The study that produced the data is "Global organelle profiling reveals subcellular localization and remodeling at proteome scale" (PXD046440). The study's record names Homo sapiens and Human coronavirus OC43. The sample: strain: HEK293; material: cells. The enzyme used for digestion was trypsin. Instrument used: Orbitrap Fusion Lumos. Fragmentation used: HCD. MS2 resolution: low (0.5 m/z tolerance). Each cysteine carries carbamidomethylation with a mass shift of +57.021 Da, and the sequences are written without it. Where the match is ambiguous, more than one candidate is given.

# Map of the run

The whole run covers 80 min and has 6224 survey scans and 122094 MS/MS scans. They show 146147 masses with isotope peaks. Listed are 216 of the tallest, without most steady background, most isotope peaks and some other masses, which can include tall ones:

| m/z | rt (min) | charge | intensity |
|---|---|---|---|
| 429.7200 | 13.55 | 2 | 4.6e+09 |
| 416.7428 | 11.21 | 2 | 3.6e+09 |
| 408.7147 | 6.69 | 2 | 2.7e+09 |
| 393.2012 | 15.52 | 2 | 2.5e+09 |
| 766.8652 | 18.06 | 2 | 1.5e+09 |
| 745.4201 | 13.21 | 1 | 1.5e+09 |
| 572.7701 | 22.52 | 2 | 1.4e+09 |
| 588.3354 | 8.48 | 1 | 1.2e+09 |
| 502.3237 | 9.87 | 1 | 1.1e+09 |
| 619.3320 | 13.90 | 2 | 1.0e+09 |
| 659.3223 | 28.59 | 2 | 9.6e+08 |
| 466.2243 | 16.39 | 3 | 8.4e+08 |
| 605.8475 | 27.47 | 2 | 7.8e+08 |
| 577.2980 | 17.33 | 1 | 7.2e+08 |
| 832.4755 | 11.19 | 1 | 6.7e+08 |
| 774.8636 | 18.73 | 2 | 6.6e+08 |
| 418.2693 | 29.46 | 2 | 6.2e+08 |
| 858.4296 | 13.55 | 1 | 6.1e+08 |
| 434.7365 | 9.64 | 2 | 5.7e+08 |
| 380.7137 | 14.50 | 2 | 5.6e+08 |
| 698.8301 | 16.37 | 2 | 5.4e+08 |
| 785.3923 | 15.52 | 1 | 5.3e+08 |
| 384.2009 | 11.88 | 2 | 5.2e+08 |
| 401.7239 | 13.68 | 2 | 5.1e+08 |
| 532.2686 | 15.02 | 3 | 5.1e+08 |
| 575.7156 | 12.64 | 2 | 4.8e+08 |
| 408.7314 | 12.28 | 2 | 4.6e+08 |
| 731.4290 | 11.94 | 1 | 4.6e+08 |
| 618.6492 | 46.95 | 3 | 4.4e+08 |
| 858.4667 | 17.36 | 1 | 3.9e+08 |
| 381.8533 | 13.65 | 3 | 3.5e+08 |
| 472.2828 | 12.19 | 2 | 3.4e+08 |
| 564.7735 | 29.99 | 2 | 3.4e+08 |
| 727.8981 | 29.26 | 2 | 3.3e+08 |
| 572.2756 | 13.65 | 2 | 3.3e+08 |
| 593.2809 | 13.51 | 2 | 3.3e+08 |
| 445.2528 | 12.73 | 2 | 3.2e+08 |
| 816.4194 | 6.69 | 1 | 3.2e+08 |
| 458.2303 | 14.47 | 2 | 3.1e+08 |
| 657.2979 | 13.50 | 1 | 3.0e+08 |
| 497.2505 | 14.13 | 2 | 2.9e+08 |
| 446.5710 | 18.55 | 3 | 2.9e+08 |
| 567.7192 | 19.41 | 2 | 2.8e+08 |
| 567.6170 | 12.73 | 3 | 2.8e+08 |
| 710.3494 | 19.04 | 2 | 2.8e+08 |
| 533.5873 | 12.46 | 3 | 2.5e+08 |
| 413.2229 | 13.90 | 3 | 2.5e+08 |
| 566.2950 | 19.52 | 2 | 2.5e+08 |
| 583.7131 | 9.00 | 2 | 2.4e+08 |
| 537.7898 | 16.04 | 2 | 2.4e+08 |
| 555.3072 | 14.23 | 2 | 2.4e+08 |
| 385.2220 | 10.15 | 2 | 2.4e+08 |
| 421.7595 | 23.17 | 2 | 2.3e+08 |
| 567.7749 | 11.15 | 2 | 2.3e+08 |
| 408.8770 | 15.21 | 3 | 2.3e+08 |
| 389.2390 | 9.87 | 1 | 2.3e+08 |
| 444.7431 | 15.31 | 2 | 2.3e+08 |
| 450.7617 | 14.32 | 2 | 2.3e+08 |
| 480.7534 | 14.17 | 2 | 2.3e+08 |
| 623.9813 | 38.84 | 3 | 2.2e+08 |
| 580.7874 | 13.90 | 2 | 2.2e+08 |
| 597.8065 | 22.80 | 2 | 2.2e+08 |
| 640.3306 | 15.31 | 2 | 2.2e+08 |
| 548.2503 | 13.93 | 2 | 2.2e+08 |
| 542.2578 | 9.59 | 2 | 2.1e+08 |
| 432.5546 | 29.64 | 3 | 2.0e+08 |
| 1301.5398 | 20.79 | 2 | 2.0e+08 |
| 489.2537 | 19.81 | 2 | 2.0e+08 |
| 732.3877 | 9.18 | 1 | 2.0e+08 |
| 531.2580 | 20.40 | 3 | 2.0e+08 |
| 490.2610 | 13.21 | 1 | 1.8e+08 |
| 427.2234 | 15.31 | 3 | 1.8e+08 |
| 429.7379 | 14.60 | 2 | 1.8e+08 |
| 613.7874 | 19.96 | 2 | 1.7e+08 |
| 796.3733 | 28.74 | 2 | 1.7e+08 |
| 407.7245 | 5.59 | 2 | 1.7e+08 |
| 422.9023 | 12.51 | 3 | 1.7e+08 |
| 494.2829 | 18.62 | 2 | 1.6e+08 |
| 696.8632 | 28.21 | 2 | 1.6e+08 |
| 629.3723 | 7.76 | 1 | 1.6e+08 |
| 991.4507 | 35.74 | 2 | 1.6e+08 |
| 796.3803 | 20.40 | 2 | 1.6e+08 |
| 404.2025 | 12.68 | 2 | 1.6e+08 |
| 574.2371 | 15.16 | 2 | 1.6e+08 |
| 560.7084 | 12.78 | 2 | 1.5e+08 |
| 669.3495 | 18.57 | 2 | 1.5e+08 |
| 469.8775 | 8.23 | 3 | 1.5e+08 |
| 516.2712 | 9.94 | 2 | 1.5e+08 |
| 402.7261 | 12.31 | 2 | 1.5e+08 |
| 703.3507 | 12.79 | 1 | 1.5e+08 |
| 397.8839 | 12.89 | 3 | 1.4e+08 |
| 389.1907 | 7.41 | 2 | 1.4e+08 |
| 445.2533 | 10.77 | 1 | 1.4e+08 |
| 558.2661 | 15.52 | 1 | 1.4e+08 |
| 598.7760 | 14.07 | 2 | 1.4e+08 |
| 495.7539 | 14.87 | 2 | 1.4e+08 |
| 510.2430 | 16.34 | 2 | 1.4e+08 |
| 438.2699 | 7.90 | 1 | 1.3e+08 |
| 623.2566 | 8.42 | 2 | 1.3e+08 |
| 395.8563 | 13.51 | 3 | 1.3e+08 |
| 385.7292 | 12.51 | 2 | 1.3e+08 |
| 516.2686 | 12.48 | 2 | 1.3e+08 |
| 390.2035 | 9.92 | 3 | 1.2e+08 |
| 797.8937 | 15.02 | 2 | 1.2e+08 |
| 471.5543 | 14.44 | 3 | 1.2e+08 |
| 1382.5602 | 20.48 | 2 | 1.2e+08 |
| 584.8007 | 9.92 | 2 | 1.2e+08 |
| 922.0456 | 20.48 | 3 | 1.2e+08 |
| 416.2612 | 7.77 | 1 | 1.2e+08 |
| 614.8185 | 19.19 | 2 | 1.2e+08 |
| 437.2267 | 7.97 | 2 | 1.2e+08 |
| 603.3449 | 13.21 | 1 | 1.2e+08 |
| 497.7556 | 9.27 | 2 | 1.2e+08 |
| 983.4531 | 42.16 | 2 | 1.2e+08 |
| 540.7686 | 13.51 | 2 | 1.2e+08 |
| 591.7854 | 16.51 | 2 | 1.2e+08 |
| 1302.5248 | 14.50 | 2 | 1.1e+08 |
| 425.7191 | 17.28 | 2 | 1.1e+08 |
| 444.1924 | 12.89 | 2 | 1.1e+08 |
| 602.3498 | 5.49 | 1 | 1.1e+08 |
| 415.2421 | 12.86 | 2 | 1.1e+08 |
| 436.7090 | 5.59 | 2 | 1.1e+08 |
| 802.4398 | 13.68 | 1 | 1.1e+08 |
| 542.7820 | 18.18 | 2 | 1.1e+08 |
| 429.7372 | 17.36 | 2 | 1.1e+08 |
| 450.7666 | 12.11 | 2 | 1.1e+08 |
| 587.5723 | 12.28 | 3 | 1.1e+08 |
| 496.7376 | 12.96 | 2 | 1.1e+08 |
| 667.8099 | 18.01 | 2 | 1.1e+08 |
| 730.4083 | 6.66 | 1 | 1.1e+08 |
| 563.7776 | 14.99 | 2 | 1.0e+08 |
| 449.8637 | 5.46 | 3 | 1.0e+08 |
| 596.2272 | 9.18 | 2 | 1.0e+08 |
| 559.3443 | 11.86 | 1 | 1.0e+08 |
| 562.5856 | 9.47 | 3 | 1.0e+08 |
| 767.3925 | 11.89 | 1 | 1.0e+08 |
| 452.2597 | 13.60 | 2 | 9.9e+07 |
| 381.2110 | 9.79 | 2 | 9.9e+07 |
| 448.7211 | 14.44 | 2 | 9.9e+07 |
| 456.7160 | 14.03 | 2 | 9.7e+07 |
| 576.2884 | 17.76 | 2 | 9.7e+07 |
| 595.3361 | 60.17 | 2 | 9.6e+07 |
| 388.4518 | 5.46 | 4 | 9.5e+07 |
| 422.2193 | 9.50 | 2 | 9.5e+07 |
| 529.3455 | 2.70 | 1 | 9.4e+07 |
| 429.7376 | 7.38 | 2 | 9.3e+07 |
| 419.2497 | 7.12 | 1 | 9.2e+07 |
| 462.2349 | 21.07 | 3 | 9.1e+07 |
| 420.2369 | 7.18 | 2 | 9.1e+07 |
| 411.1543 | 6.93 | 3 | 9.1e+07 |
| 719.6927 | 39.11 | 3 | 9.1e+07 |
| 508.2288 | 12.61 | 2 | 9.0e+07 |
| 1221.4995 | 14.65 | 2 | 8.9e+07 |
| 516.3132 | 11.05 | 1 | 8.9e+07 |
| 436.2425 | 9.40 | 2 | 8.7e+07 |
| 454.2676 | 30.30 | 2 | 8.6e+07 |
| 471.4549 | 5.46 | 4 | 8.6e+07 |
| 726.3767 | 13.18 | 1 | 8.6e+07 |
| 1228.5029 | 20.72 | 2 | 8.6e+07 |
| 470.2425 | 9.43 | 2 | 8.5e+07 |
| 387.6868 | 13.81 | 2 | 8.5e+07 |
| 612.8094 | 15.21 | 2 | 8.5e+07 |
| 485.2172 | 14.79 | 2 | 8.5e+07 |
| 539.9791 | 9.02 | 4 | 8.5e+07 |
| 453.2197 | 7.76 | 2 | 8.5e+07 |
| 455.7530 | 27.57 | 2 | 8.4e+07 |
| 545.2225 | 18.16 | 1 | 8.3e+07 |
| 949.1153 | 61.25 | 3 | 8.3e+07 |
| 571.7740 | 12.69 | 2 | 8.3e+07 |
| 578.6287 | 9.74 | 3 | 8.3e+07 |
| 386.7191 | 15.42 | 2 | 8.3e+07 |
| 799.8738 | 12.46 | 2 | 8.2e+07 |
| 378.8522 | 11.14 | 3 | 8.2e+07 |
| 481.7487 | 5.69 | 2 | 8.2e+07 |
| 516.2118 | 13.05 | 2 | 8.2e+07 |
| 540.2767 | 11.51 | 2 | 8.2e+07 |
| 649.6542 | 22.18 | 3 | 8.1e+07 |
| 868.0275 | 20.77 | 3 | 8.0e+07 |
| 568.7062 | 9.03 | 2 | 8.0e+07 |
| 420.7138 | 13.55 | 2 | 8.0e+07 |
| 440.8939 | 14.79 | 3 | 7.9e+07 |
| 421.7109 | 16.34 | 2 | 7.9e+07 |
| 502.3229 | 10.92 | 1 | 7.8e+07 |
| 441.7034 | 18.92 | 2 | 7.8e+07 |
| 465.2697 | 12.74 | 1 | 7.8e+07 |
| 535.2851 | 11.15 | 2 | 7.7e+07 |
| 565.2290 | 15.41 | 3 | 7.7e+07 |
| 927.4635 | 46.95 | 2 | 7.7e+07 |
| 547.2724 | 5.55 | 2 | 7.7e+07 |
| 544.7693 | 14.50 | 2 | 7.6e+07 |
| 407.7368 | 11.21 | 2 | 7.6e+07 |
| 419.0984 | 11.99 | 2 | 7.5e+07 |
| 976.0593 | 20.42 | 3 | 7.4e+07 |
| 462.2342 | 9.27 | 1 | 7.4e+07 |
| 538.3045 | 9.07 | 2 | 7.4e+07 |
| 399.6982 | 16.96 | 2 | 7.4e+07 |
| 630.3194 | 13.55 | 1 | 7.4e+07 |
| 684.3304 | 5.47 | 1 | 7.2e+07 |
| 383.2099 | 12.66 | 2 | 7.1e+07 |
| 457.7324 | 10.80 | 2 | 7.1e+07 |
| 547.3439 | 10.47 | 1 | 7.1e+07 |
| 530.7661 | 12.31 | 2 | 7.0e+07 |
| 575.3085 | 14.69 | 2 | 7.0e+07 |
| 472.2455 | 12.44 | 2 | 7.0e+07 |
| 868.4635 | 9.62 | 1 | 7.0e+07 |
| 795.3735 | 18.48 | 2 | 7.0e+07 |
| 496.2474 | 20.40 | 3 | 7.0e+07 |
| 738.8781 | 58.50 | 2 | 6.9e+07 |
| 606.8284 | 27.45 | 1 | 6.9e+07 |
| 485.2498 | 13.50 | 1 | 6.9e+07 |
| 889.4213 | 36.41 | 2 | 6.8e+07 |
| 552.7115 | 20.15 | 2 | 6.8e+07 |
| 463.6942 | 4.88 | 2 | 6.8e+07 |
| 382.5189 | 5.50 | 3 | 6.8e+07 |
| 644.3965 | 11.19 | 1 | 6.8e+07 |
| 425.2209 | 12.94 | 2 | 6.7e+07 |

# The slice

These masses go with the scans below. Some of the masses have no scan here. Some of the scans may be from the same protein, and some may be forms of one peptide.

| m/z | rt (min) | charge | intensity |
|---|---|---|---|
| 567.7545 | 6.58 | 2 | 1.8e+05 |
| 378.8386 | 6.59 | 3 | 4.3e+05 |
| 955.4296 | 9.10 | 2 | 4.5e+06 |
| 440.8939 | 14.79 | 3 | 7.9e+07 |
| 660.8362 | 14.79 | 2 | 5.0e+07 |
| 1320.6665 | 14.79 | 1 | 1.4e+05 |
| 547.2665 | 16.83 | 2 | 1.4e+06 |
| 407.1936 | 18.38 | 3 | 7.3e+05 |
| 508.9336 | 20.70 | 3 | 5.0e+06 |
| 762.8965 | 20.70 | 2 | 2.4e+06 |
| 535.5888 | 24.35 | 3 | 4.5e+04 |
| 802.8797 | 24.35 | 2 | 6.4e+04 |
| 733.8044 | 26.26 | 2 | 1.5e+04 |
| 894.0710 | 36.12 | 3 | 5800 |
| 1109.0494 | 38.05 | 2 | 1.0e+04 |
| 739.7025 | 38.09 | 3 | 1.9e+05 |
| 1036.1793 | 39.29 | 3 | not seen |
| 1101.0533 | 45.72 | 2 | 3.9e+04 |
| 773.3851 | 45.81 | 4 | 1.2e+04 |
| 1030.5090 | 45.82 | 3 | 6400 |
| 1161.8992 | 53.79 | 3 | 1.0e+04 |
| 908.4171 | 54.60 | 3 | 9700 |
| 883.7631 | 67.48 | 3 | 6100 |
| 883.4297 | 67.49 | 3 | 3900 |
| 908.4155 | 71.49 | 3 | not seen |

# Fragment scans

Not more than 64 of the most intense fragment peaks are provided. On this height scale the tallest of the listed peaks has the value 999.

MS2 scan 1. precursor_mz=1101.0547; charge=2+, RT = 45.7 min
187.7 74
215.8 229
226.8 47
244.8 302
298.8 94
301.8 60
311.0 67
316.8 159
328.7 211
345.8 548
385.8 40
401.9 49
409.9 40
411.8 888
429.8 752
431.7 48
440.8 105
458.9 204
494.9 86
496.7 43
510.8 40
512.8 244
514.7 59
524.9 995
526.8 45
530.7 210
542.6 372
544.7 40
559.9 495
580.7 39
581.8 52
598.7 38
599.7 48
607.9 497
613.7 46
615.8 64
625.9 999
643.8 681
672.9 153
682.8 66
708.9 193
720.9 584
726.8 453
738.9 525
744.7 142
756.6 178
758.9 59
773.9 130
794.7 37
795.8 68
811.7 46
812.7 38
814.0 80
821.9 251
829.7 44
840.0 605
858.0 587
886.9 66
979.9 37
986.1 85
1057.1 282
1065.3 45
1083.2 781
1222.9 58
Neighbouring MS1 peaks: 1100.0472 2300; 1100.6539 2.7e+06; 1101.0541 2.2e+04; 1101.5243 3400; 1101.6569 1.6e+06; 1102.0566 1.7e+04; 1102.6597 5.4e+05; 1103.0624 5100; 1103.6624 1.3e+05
Ions assigned: no assignments
Leading candidate: none found

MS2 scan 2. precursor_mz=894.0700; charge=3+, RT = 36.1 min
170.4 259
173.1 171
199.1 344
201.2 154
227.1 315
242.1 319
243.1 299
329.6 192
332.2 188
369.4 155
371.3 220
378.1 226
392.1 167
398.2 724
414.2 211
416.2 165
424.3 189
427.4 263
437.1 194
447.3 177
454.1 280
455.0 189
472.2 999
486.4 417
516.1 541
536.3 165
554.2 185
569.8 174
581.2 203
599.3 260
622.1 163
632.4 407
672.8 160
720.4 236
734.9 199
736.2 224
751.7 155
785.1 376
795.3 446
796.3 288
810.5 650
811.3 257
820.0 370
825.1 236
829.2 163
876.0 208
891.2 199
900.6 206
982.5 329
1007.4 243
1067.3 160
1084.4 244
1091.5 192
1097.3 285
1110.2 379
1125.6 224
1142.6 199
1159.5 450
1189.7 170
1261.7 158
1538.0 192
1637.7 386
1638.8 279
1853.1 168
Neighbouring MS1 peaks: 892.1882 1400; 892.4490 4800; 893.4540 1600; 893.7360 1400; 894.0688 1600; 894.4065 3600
Ions assigned: a2 (199.1) | b2 (227.1) | y6²⁺ (398.2) | y4 (472.2) | b5-H2O (581.2) | b5 (599.3) | y5 (632.4) | y6 (795.3) | y6 13C (796.3) | y14²⁺ (820.0) | y16²⁺ (891.2) | b8 (900.6)
Leading candidate: IIEENITSAAPSN(deam)DQDGEYCPEVK
Confidence in the match: 15%
Lower-ranked matches: IIEENITSAAPSNDQ(deam)DGEYCPEVK (15%)
Source protein: SRSF protein kinase 2 (SRPK2, P78362), if the peptide is right

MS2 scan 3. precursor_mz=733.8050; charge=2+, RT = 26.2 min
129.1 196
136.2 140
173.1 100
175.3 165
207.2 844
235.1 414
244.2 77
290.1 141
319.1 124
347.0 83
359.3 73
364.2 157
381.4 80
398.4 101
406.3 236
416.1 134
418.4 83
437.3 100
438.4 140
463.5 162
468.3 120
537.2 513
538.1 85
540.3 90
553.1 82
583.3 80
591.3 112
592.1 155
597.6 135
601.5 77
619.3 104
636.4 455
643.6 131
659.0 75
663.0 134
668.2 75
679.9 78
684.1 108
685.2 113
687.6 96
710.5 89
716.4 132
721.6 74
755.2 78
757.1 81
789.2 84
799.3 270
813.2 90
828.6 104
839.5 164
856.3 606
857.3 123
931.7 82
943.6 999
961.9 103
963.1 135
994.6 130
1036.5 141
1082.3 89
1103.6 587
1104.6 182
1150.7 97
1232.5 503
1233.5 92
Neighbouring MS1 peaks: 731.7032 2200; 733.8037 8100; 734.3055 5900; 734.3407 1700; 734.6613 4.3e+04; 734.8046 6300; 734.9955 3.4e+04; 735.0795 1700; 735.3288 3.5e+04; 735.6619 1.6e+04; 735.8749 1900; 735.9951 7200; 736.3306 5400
Ions assigned: immonium Y (136.2) | y1 (175.3) | a2 (207.2) | b2 (235.1) | y2-H2O (244.2) | y3 (319.1) | b3 (364.2) | y4 (406.3) | y5 (537.2) | y5 13C (538.1) | a5 (583.3) | y6-NH3 (619.3) | y6 (636.4) | b6 (668.2) | y7 (799.3) | b7-H2O (813.2) | y8 (856.3) | y8 13C (857.3) | y9 (943.6) | y10 (1103.6) | y10 13C (1104.6) | y11 (1232.5) | y11 13C (1233.5)
Leading candidate: SFECSGYVMSGSR
Confidence in the match: 99%
Source protein: NF-kappa-B-activating protein (NKAP, Q8N5F7) (or a close relative)

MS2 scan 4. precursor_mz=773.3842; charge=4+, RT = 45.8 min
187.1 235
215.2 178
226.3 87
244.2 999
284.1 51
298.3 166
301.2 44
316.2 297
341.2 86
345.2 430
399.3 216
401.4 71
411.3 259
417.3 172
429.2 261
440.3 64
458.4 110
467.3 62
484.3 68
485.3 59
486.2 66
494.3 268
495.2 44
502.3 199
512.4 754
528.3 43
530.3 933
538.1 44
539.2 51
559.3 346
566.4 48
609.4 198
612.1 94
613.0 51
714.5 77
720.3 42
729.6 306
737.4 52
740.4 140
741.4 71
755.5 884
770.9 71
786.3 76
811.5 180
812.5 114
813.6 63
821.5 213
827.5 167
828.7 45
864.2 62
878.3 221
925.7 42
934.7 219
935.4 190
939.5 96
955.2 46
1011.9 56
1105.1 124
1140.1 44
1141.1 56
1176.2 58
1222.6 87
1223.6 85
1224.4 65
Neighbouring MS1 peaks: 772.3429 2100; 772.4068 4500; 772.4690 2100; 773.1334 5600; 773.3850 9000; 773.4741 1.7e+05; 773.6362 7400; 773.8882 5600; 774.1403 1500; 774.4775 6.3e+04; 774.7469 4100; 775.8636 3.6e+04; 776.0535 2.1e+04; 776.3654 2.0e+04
Ions assigned: a2 (187.1) | b2 (215.2) | b3 (316.2) | b9²⁺ (494.3) | y5 (609.4) | y6 (740.4) | y6 13C (741.4) | b14²⁺ (786.3) | y7 (811.5) | y7 13C (812.5) | b16²⁺ (878.3) | y9 (939.5) | b21²⁺ (1105.1) | b23²⁺ (1176.2) | y12 (1222.6)
Leading candidate: TLTSQ(deam)DDKPLNYGHALLPGEGAAMAEYVK
Confidence in the match: 40%
Lower-ranked matches: TLTSQDDKPLNYGHALLPGEGAAMAEYVK picked at isotope +1 (35%); TLTSQDDKPLN(deam)YGHALLPGEGAAMAEYVK (20%)
Source protein: NF-kappa-B-activating protein (NKAP, Q8N5F7)

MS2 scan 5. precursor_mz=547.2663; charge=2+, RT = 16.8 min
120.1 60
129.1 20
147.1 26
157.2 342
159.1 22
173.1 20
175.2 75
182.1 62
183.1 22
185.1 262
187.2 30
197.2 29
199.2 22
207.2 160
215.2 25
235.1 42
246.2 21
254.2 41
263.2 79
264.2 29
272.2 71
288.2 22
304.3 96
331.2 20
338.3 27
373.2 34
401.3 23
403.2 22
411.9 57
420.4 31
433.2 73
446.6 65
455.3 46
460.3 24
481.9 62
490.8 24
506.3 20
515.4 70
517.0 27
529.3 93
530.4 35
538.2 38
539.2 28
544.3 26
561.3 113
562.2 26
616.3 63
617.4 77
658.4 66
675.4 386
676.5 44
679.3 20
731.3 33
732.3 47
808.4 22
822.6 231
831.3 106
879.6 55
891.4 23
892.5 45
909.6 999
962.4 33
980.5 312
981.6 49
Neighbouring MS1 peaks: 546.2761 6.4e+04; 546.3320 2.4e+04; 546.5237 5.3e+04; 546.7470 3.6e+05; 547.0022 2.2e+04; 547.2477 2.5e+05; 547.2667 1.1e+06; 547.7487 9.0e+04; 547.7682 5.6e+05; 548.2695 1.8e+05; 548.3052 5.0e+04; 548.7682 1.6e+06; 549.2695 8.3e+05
Ions assigned: immonium F (120.1) | a2 or y1-H2O (157.2) | y1 (175.2) | b2 (185.1) | b3-H2O (254.2) | b3 (272.2) | y2 (304.3) | b4-H2O (401.3) | y3 (433.2) | y7²⁺ (455.3) | y8²⁺ (490.8) | b5-H2O (515.4) | y4-NH3 (544.3) | y4 (561.3) | y4 13C (562.2) | y5-NH3 (658.4) | y5 (675.4) | y5 13C (676.5) | y6 (822.6) | y7-NH3 (892.5) | y7 (909.6) | y8-H2O (962.4) | y8 (980.5) | y8 13C (981.6)
Leading candidate: LASFNQEER
Confidence in the match: 99%
Source protein: NF-kappa-B-activating protein (NKAP, Q8N5F7) (or a close relative)

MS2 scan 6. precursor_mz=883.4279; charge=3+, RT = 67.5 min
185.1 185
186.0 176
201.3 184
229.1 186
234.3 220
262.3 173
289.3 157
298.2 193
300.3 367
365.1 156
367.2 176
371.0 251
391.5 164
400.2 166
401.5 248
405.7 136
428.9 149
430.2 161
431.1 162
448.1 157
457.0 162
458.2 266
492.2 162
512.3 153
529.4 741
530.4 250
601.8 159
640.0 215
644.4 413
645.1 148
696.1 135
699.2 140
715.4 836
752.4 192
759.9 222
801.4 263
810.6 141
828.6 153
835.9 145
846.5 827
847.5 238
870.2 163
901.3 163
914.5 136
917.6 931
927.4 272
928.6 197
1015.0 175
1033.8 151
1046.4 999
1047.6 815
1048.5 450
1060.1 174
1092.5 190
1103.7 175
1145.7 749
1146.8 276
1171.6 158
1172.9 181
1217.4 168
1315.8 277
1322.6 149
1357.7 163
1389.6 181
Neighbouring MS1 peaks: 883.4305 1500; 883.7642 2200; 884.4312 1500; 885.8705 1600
Ions assigned: b2 (185.1) | y3²⁺ (201.3) | b3 (298.2) | y3 (401.5) | y4 (458.2) | y5-NH3 (512.3) | y5 (529.4) | y5 13C (530.4) | y6 (644.4) | y7 (715.4) | b15²⁺ (752.4) | b9 or y8-H2O (828.6) | y8 (846.5) | y8 13C (847.5) | y9 (917.6) | b10 (927.4) | b10 13C (928.6) | y10 (1046.4) | y11 (1145.7) | y11 13C (1146.8) | b12 (1171.6)
Leading candidate: LALADAGDTVEDANFVEAMADAGILR
Confidence in the match: 90%
Source protein: Leucine--tRNA ligase, cytoplasmic (LARS1, Q9P2J5)

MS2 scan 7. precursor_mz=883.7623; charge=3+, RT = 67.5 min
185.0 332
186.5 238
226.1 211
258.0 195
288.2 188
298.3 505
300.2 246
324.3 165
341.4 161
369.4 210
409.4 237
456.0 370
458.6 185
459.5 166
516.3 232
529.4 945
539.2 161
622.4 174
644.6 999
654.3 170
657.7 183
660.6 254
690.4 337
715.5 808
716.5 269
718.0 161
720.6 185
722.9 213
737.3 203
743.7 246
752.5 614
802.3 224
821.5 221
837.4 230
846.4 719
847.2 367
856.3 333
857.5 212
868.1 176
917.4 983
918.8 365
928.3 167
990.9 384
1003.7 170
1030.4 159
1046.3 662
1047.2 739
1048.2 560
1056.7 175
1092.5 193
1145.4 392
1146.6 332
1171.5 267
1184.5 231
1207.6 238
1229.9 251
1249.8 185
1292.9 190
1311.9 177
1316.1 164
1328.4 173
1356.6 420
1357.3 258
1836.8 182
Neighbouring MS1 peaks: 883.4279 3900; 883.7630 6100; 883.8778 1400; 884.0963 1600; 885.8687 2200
Ions assigned: b2 (185.0) | y2 (288.2) | b3 (298.3) | b4 (369.4) | y5 (529.4) | y6 (644.6) | y7 (715.5) | y7 13C (716.5) | b15²⁺ (752.5) | b16²⁺ (802.3) | y8 (846.4) | y8 13C (847.2) | y9 (917.4) | y10 (1046.3) | y20²⁺ (1047.2) | b11 (1056.7) | y11 (1145.4) | y11 13C (1146.6) | b12 (1171.5) | b14 (1356.6)
Leading candidate: LALADAGDTVEDANFVEAMADAGILR picked at isotope +1
Confidence in the match: 45%
Lower-ranked matches: LALADAGDTVEDAN(deam)FVEAMADAGILR (30%)
Source protein: Leucine--tRNA ligase, cytoplasmic (LARS1, Q9P2J5), if the peptide is right

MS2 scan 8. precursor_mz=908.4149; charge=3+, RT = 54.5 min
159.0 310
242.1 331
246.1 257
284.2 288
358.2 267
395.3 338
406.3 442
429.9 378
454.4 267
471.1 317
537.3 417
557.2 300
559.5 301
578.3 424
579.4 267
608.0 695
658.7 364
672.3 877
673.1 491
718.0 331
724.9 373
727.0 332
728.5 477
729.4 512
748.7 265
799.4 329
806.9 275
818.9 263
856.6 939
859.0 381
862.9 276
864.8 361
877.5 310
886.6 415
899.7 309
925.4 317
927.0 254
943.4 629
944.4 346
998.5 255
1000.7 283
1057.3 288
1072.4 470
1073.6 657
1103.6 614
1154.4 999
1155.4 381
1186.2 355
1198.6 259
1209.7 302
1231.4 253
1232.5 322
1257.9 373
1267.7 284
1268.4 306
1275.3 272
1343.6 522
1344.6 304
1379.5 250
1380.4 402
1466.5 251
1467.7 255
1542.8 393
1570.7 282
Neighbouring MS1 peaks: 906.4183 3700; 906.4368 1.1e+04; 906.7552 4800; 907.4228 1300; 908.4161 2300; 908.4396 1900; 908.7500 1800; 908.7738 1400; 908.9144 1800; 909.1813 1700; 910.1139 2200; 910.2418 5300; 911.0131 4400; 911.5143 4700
Ions assigned: no assignments
Leading candidate: unidentified

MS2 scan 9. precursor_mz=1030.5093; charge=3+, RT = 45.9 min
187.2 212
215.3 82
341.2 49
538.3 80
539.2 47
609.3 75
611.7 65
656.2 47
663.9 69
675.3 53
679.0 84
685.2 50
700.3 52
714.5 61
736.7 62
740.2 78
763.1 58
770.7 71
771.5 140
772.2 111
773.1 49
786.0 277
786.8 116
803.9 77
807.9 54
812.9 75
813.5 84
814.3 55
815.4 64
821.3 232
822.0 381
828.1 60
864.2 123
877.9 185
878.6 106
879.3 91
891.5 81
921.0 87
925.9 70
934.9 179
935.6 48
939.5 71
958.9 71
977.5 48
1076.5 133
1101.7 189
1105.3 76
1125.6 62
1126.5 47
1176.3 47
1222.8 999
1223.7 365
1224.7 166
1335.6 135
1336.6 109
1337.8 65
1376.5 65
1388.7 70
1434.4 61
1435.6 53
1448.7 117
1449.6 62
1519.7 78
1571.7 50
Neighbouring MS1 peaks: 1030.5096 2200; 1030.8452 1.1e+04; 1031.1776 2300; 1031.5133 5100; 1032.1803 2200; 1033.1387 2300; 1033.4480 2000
Ions assigned: a2 (187.2) | b2 (215.3) | y4 (538.3) | y5 (609.3) | y22-H2O³⁺ or y22-NH3³⁺ (771.5) | b14²⁺ (786.0) | b15²⁺ (821.3) | b16²⁺ (877.9) | b17²⁺ (934.9) | y9 (939.5) | b20²⁺ (1076.5) | y11 (1125.6) | y11 13C (1126.5) | y23²⁺ or y12 (1222.8) | y13 (1335.6) | y13 13C (1336.6) | y14 (1448.7) | y14 13C (1449.6) | y15 (1519.7)
Leading candidate: TLTSQDDKPLNYGHALLPGEGAAMAEYVK
Confidence in the match: 90%
Source protein: NF-kappa-B-activating protein (NKAP, Q8N5F7)

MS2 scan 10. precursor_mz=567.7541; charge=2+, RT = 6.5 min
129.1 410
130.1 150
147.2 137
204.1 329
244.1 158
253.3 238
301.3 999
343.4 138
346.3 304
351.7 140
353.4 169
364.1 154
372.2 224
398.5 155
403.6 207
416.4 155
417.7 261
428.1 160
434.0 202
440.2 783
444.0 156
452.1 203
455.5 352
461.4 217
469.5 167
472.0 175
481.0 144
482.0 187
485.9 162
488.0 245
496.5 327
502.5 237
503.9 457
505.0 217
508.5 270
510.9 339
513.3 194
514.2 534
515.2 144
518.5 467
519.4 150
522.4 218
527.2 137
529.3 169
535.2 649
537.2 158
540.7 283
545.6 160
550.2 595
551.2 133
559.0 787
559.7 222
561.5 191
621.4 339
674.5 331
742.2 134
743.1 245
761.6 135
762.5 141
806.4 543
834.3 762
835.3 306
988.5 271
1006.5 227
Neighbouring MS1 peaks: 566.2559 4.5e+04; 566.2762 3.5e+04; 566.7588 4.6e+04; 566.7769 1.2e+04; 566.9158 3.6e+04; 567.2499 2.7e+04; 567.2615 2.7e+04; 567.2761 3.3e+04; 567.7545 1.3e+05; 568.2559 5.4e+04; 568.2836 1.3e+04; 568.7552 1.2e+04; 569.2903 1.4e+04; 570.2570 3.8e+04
Ions assigned: y1 (147.2) | y2 (204.1) | b2-NH3 (253.3) | y3 (301.3) | y4 (461.4) | b4 (514.2) | b4 13C (515.2) | parent-H2O²⁺ (559.0) | y5 (621.4) | b5 (674.5) | b6 (834.3) | b6 13C (835.3) | b8 (988.5)
Leading candidate: IREDCCPGK
Confidence in the match: 99%
Source protein: Leucine--tRNA ligase, cytoplasmic (LARS1, Q9P2J5)

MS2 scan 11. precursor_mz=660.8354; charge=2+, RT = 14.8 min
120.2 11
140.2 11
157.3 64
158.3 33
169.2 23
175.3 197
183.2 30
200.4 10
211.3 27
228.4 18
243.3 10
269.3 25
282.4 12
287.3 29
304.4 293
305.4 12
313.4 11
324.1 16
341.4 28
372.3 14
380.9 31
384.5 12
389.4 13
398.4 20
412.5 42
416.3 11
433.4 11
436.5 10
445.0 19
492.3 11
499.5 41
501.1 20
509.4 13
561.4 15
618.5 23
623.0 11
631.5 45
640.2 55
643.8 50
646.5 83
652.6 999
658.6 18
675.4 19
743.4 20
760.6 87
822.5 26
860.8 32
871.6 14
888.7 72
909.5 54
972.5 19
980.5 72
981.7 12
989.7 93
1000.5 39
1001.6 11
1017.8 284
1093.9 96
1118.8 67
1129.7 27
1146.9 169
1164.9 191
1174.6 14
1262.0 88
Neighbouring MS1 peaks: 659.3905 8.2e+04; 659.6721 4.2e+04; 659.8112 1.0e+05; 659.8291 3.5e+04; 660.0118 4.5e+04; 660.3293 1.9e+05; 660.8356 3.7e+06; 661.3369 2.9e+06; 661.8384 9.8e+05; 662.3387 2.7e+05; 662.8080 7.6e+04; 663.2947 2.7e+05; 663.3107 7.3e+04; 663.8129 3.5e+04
Relative to scan 5, this peptide measures about 227.14 Da heavier. Recurring here: scan 5's y1, y2, y3, y6, y7 and y8. Moved by the same mass: that scan's b2 to 412.5 (b4 here), b3 to 499.5 (b5 here).
Ions assigned: y1-H2O (157.3) | y1 (175.3) | b2-NH3 (211.3) | y2-NH3 (287.3) | y2 (304.4) | b3 (341.4) | b4 (412.5) | y3 (433.4) | b5 (499.5) | a6 (618.5) | b6 (646.5) | b7 (760.6) | y6 (822.5) | a8 (860.8) | b8 (888.7) | y7 (909.5) | y8 (980.5) | y8 13C (981.7) | a9 (989.7) | b9 (1017.8) | y9 (1093.9) | a10 (1118.8) | b10-NH3 (1129.7) | b10 (1146.9) | y10 (1164.9)
Leading candidate: RALASFNQEER
Confidence in the match: 99%
Source protein: NF-kappa-B-activating protein (NKAP, Q8N5F7) (or a close relative)

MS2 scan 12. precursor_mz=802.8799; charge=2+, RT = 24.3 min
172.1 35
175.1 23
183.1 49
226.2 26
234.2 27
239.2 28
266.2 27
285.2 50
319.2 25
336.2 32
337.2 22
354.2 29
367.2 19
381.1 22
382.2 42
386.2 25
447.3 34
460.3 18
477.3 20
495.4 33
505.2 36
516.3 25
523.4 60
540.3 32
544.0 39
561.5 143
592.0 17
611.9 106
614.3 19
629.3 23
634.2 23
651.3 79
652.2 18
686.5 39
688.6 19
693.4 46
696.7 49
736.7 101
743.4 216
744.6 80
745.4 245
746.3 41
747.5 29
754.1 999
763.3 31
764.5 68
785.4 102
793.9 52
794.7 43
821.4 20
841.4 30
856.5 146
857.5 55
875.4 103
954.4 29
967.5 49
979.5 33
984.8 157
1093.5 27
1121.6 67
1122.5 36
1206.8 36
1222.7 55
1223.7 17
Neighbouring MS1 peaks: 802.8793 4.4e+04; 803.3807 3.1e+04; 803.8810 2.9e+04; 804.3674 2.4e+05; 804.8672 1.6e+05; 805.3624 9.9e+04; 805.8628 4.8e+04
Ions assigned: b2 (172.1) | y1 (175.1) | b3 (285.2) | y3 (319.2) | b4 (386.2) | y4 (447.3) | a5 (495.4) | b5-H2O (505.2) | y5-H3PO4 (516.3) | b5 (523.4) | y11-H3PO4²⁺ (561.5) | y12-H3PO4²⁺ (611.9) | y5 (614.3) | y6-H3PO4 (629.3) | b6 (651.3) | b6 13C (652.2) | y7-H3PO4 (686.5) | y8-H3PO4 (743.4) | b7-NH3 (747.5) | parent-H3PO4²⁺ (754.1) | b7 (764.5) | parent-H2O²⁺ (793.9) | b8 (821.4) | y8 (841.4) | y9-H3PO4 (856.5) | y9-H3PO4 13C (857.5) | y9 (954.4) | y11-H3PO4 (1121.6) | y11-H3PO4 13C (1122.5) | y12-H3PO4 (1222.7) | y12-H3PO4 13C (1223.7)
Leading candidate: NGLTHQLGGLS(ph)QGSR
Confidence in the match: 85%
Lower-ranked matches: NGLTHQLGGLSQGS(ph)R (15%)
Source protein: NF-kappa-B-activating protein (NKAP, Q8N5F7)

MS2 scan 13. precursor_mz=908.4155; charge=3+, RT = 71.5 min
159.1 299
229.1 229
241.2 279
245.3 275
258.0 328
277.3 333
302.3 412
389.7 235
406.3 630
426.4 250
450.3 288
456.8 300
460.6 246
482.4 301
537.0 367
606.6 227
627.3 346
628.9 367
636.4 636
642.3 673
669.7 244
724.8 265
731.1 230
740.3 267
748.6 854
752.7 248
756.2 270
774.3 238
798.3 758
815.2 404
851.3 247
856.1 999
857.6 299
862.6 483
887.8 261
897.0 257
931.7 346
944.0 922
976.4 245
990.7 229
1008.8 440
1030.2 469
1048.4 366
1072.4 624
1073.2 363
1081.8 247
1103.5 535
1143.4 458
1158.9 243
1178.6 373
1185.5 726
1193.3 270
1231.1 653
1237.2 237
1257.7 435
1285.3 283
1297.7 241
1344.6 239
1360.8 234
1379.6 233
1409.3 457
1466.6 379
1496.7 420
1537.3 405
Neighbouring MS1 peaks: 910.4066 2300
Ions assigned: b4²⁺ (229.1) | y4 (406.3) | y5 or b10²⁺ (537.0) | b12²⁺ (628.9) | y6 (636.4) | y13-H2O²⁺ (724.8) | y8 (856.1) | b10 (1072.4) | y10 (1103.5) | b21²⁺ (1158.9) | b11 (1185.5) | b23²⁺ (1231.1) | y12 (1379.6) | y13 (1466.6)
Leading candidate: RGEIGLTSEEIASFECSGYVMSGSR picked at isotope +1
Confidence in the match: 65%
Source protein: NF-kappa-B-activating protein (NKAP, Q8N5F7), if the peptide is right

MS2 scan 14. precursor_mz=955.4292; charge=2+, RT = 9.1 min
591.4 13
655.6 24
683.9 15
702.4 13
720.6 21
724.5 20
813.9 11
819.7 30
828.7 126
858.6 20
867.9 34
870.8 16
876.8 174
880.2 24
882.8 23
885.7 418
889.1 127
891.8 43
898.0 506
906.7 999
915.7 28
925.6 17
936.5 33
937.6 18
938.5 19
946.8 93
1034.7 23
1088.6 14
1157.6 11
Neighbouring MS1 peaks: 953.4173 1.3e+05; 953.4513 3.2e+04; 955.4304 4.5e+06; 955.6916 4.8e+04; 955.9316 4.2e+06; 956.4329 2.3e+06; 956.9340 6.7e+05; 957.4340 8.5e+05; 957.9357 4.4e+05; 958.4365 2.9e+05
Ions assigned: b7 (655.6) | y8 (720.6) | b8-H3PO4 (724.5) | b18-H3PO4²⁺ (819.7) | y9-H2O (858.6) | y9 (876.8) | a9 (891.8) | parent-H3PO4²⁺ (906.7) | b10-H3PO4 (936.5) | b10-H3PO4 13C (937.6) | parent-H2O²⁺ (946.8) | b10 (1034.7)
Leading candidate: APVSGSRS(ph)PDREASGSGGR
Confidence in the match: 75%
Lower-ranked matches: APVS(ph)GSRSPDREASGSGGR (5%)
Source protein: NF-kappa-B-activating protein (NKAP, Q8N5F7), if the peptide is right

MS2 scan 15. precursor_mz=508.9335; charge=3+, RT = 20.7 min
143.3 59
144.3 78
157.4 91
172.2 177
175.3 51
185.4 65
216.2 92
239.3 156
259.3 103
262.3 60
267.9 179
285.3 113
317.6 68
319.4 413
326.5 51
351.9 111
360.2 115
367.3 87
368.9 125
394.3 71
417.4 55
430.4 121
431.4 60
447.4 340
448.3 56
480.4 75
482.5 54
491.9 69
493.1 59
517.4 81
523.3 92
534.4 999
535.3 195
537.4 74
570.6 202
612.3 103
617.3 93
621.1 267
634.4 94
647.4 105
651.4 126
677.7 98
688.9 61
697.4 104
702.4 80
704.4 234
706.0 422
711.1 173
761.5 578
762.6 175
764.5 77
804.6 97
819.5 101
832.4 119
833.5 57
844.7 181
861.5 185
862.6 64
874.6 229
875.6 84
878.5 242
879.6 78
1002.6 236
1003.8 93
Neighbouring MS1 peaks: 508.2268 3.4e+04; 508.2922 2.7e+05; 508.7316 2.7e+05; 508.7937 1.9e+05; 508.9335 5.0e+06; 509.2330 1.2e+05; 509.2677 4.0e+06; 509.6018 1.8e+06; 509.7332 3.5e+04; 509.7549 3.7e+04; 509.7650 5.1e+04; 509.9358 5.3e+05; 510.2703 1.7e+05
Relative to scan 12, the neutral mass is about 79.97 Da lighter. Recurring here: scan 12's b2, b3, b5, b6, b7, y1, y3 and y4. Moved by the same mass: that scan's y5 to 534.4, y8 to 761.5, y9 to 874.6.
Ions assigned: a2 (144.3) | b2 (172.2) | y1 (175.3) | y2 (262.3) | y5²⁺ (267.9) | b3 (285.3) | y3 (319.4) | y4 (447.4) | y4 13C (448.3) | y5-NH3 (517.4) | b5 (523.3) | y5 (534.4) | y5 13C (535.3) | y11²⁺ (570.6) | y12²⁺ (621.1) | b6-NH3 (634.4) | y6 (647.4) | b6 (651.4) | y13²⁺ (677.7) | y7 (704.4) | y14²⁺ (706.0) | y8 (761.5) | y8 13C (762.6) | b7 (764.5) | y9 (874.6) | y9 13C (875.6) | b9 (878.5) | b9 13C (879.6) | y10 (1002.6) | y10 13C (1003.8)
Leading candidate: NGLTHQLGGLSQGSR
Confidence in the match: 99%
Source protein: NF-kappa-B-activating protein (NKAP, Q8N5F7)

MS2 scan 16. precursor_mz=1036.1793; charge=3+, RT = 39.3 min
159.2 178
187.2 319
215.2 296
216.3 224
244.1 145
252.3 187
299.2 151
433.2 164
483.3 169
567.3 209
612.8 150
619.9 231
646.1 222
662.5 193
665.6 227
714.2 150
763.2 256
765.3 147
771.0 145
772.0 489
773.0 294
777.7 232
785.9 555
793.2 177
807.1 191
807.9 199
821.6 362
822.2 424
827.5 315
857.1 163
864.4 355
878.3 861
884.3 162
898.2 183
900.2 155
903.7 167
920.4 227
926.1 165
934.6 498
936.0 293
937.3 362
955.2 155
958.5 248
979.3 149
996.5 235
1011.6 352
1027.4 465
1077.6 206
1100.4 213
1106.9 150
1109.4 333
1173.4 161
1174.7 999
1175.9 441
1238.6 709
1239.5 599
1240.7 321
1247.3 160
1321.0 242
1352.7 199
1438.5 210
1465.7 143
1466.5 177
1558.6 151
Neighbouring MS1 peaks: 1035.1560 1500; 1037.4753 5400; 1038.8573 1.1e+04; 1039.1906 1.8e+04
Ions assigned: a2 (187.2) | b2 (215.2) | y12²⁺ (619.9) | b14²⁺ (785.9) | b15²⁺ (821.6) | y7 (827.5) | b16²⁺ (878.3) | b26³⁺ (900.2) | b17²⁺ (934.6) | b19²⁺ (1011.6) | y21²⁺ (1109.4) | y22²⁺ (1173.4) | y12 (1238.6) | y12 13C (1239.5)
Leading candidate: TLTSQDDKPLNYGHALLPGEGAAM(ox)AEYVK picked at isotope +1
Confidence in the match: 80%
Source protein: NF-kappa-B-activating protein (NKAP, Q8N5F7), if the peptide is right

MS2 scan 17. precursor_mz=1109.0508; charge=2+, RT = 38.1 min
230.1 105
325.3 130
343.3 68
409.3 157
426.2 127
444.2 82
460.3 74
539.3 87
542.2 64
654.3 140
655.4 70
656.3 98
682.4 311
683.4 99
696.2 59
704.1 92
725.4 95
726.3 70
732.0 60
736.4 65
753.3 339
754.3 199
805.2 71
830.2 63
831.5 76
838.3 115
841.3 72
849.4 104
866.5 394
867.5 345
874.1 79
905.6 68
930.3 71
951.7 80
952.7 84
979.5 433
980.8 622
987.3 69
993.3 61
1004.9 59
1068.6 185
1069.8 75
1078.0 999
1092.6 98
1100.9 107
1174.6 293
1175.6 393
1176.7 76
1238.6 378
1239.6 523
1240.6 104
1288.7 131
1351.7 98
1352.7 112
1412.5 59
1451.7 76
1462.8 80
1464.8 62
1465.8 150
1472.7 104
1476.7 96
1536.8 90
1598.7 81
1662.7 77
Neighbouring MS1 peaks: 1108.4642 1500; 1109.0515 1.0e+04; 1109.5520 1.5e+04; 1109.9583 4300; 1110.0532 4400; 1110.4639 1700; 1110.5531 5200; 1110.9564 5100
Ions assigned: b3 (325.3) | y3 (409.3) | a4 (460.3) | a6 (654.3) | b6 (682.4) | b6 13C (683.4) | a7 (725.4) | b7-NH3 (736.4) | b7 (753.3) | b7 13C (754.3) | b8-NH3 (849.4) | b8 (866.5) | b9 (979.5) | y12 (1238.6) | y13 (1351.7) | y14 (1464.8) | b17-NH3 (1662.7)
Leading candidate: PLNYGHALLPGEGAAM(ox)AEYVK
Confidence in the match: 90%
Source protein: NF-kappa-B-activating protein (NKAP, Q8N5F7)

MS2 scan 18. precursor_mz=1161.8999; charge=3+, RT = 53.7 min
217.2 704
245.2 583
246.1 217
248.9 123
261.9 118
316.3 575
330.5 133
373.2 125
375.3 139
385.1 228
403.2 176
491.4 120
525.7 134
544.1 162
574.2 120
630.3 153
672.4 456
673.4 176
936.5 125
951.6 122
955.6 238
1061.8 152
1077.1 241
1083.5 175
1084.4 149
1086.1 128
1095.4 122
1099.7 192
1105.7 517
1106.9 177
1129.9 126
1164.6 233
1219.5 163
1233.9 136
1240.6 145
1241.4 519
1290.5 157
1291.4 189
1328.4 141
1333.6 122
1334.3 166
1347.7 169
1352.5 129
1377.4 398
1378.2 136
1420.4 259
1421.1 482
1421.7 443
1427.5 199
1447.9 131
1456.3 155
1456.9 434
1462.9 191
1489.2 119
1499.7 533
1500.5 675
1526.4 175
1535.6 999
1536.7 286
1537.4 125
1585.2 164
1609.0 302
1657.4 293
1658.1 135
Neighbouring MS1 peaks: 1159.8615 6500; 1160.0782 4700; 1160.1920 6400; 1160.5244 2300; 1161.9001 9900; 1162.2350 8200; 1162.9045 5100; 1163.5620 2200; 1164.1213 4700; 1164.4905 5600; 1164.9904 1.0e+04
Ions assigned: no assignments
Leading candidate: unidentified

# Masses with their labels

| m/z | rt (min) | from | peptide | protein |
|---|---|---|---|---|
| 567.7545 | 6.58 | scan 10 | IREDCCPGK | LARS1 |
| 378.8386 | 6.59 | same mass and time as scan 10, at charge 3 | IREDCCPGK | LARS1 |
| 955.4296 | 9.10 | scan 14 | APVSGSRS(ph)PDREASGSGGR (uncertain) | NKAP, if the peptide is right |
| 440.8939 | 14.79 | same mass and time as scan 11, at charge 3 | RALASFNQEER | NKAP (or a close relative) |
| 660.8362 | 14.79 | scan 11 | RALASFNQEER | NKAP (or a close relative) |
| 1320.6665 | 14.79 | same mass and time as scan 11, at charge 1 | RALASFNQEER | NKAP (or a close relative) |
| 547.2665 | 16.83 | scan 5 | LASFNQEER | NKAP (or a close relative) |
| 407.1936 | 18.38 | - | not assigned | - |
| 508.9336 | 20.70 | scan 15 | NGLTHQLGGLSQGSR | NKAP |
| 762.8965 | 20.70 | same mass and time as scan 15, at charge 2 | NGLTHQLGGLSQGSR | NKAP |
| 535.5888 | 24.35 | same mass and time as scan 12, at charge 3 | NGLTHQLGGLS(ph)QGSR (site uncertain) | NKAP |
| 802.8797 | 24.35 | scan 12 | NGLTHQLGGLS(ph)QGSR (site uncertain) | NKAP |
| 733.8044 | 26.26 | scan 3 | SFECSGYVMSGSR | NKAP (or a close relative) |
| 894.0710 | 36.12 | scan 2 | IIEENITSAAPSN(deam)DQDGEYCPEVK (only a guess) | SRPK2, if the peptide is right |
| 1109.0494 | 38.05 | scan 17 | PLNYGHALLPGEGAAM(ox)AEYVK | NKAP |
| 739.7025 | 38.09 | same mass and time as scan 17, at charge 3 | PLNYGHALLPGEGAAM(ox)AEYVK | NKAP |
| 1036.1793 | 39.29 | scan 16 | TLTSQDDKPLNYGHALLPGEGAAM(ox)AEYVK picked at isotope +1 (uncertain) | NKAP, if the peptide is right |
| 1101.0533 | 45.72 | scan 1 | not assigned | - |
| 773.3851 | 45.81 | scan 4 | TLTSQ(deam)DDKPLNYGHALLPGEGAAMAEYVK (modification uncertain) | NKAP |
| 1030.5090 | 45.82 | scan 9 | TLTSQDDKPLNYGHALLPGEGAAMAEYVK | NKAP |
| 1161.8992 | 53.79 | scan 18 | not assigned | - |
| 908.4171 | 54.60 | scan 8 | not assigned | - |
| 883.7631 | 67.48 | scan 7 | LALADAGDTVEDANFVEAMADAGILR picked at isotope +1 (only a guess) | LARS1, if the peptide is right |
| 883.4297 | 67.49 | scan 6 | LALADAGDTVEDANFVEAMADAGILR | LARS1 |
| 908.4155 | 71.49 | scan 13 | RGEIGLTSEEIASFECSGYVMSGSR picked at isotope +1 (uncertain) | NKAP, if the peptide is right |

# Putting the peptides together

- Scans 3, 4, 5, 9, 11, 12, 15 and 17: 6 peptides of NF-kappa-B-activating protein (NKAP, Q8N5F7). These scans cover residues 54-68, 298-326, 346-358 and 380-390 of its 415 residues. 3 of the peptides could also come from a close relative. Scans 13, 14 and 16 may belong here too.
- Scans 6 and 10: 2 peptides of Leucine--tRNA ligase, cytoplasmic (LARS1, Q9P2J5). These scans cover residues 741-766 and 1048-1056 of its 1176 residues. Scan 7 may belong here too.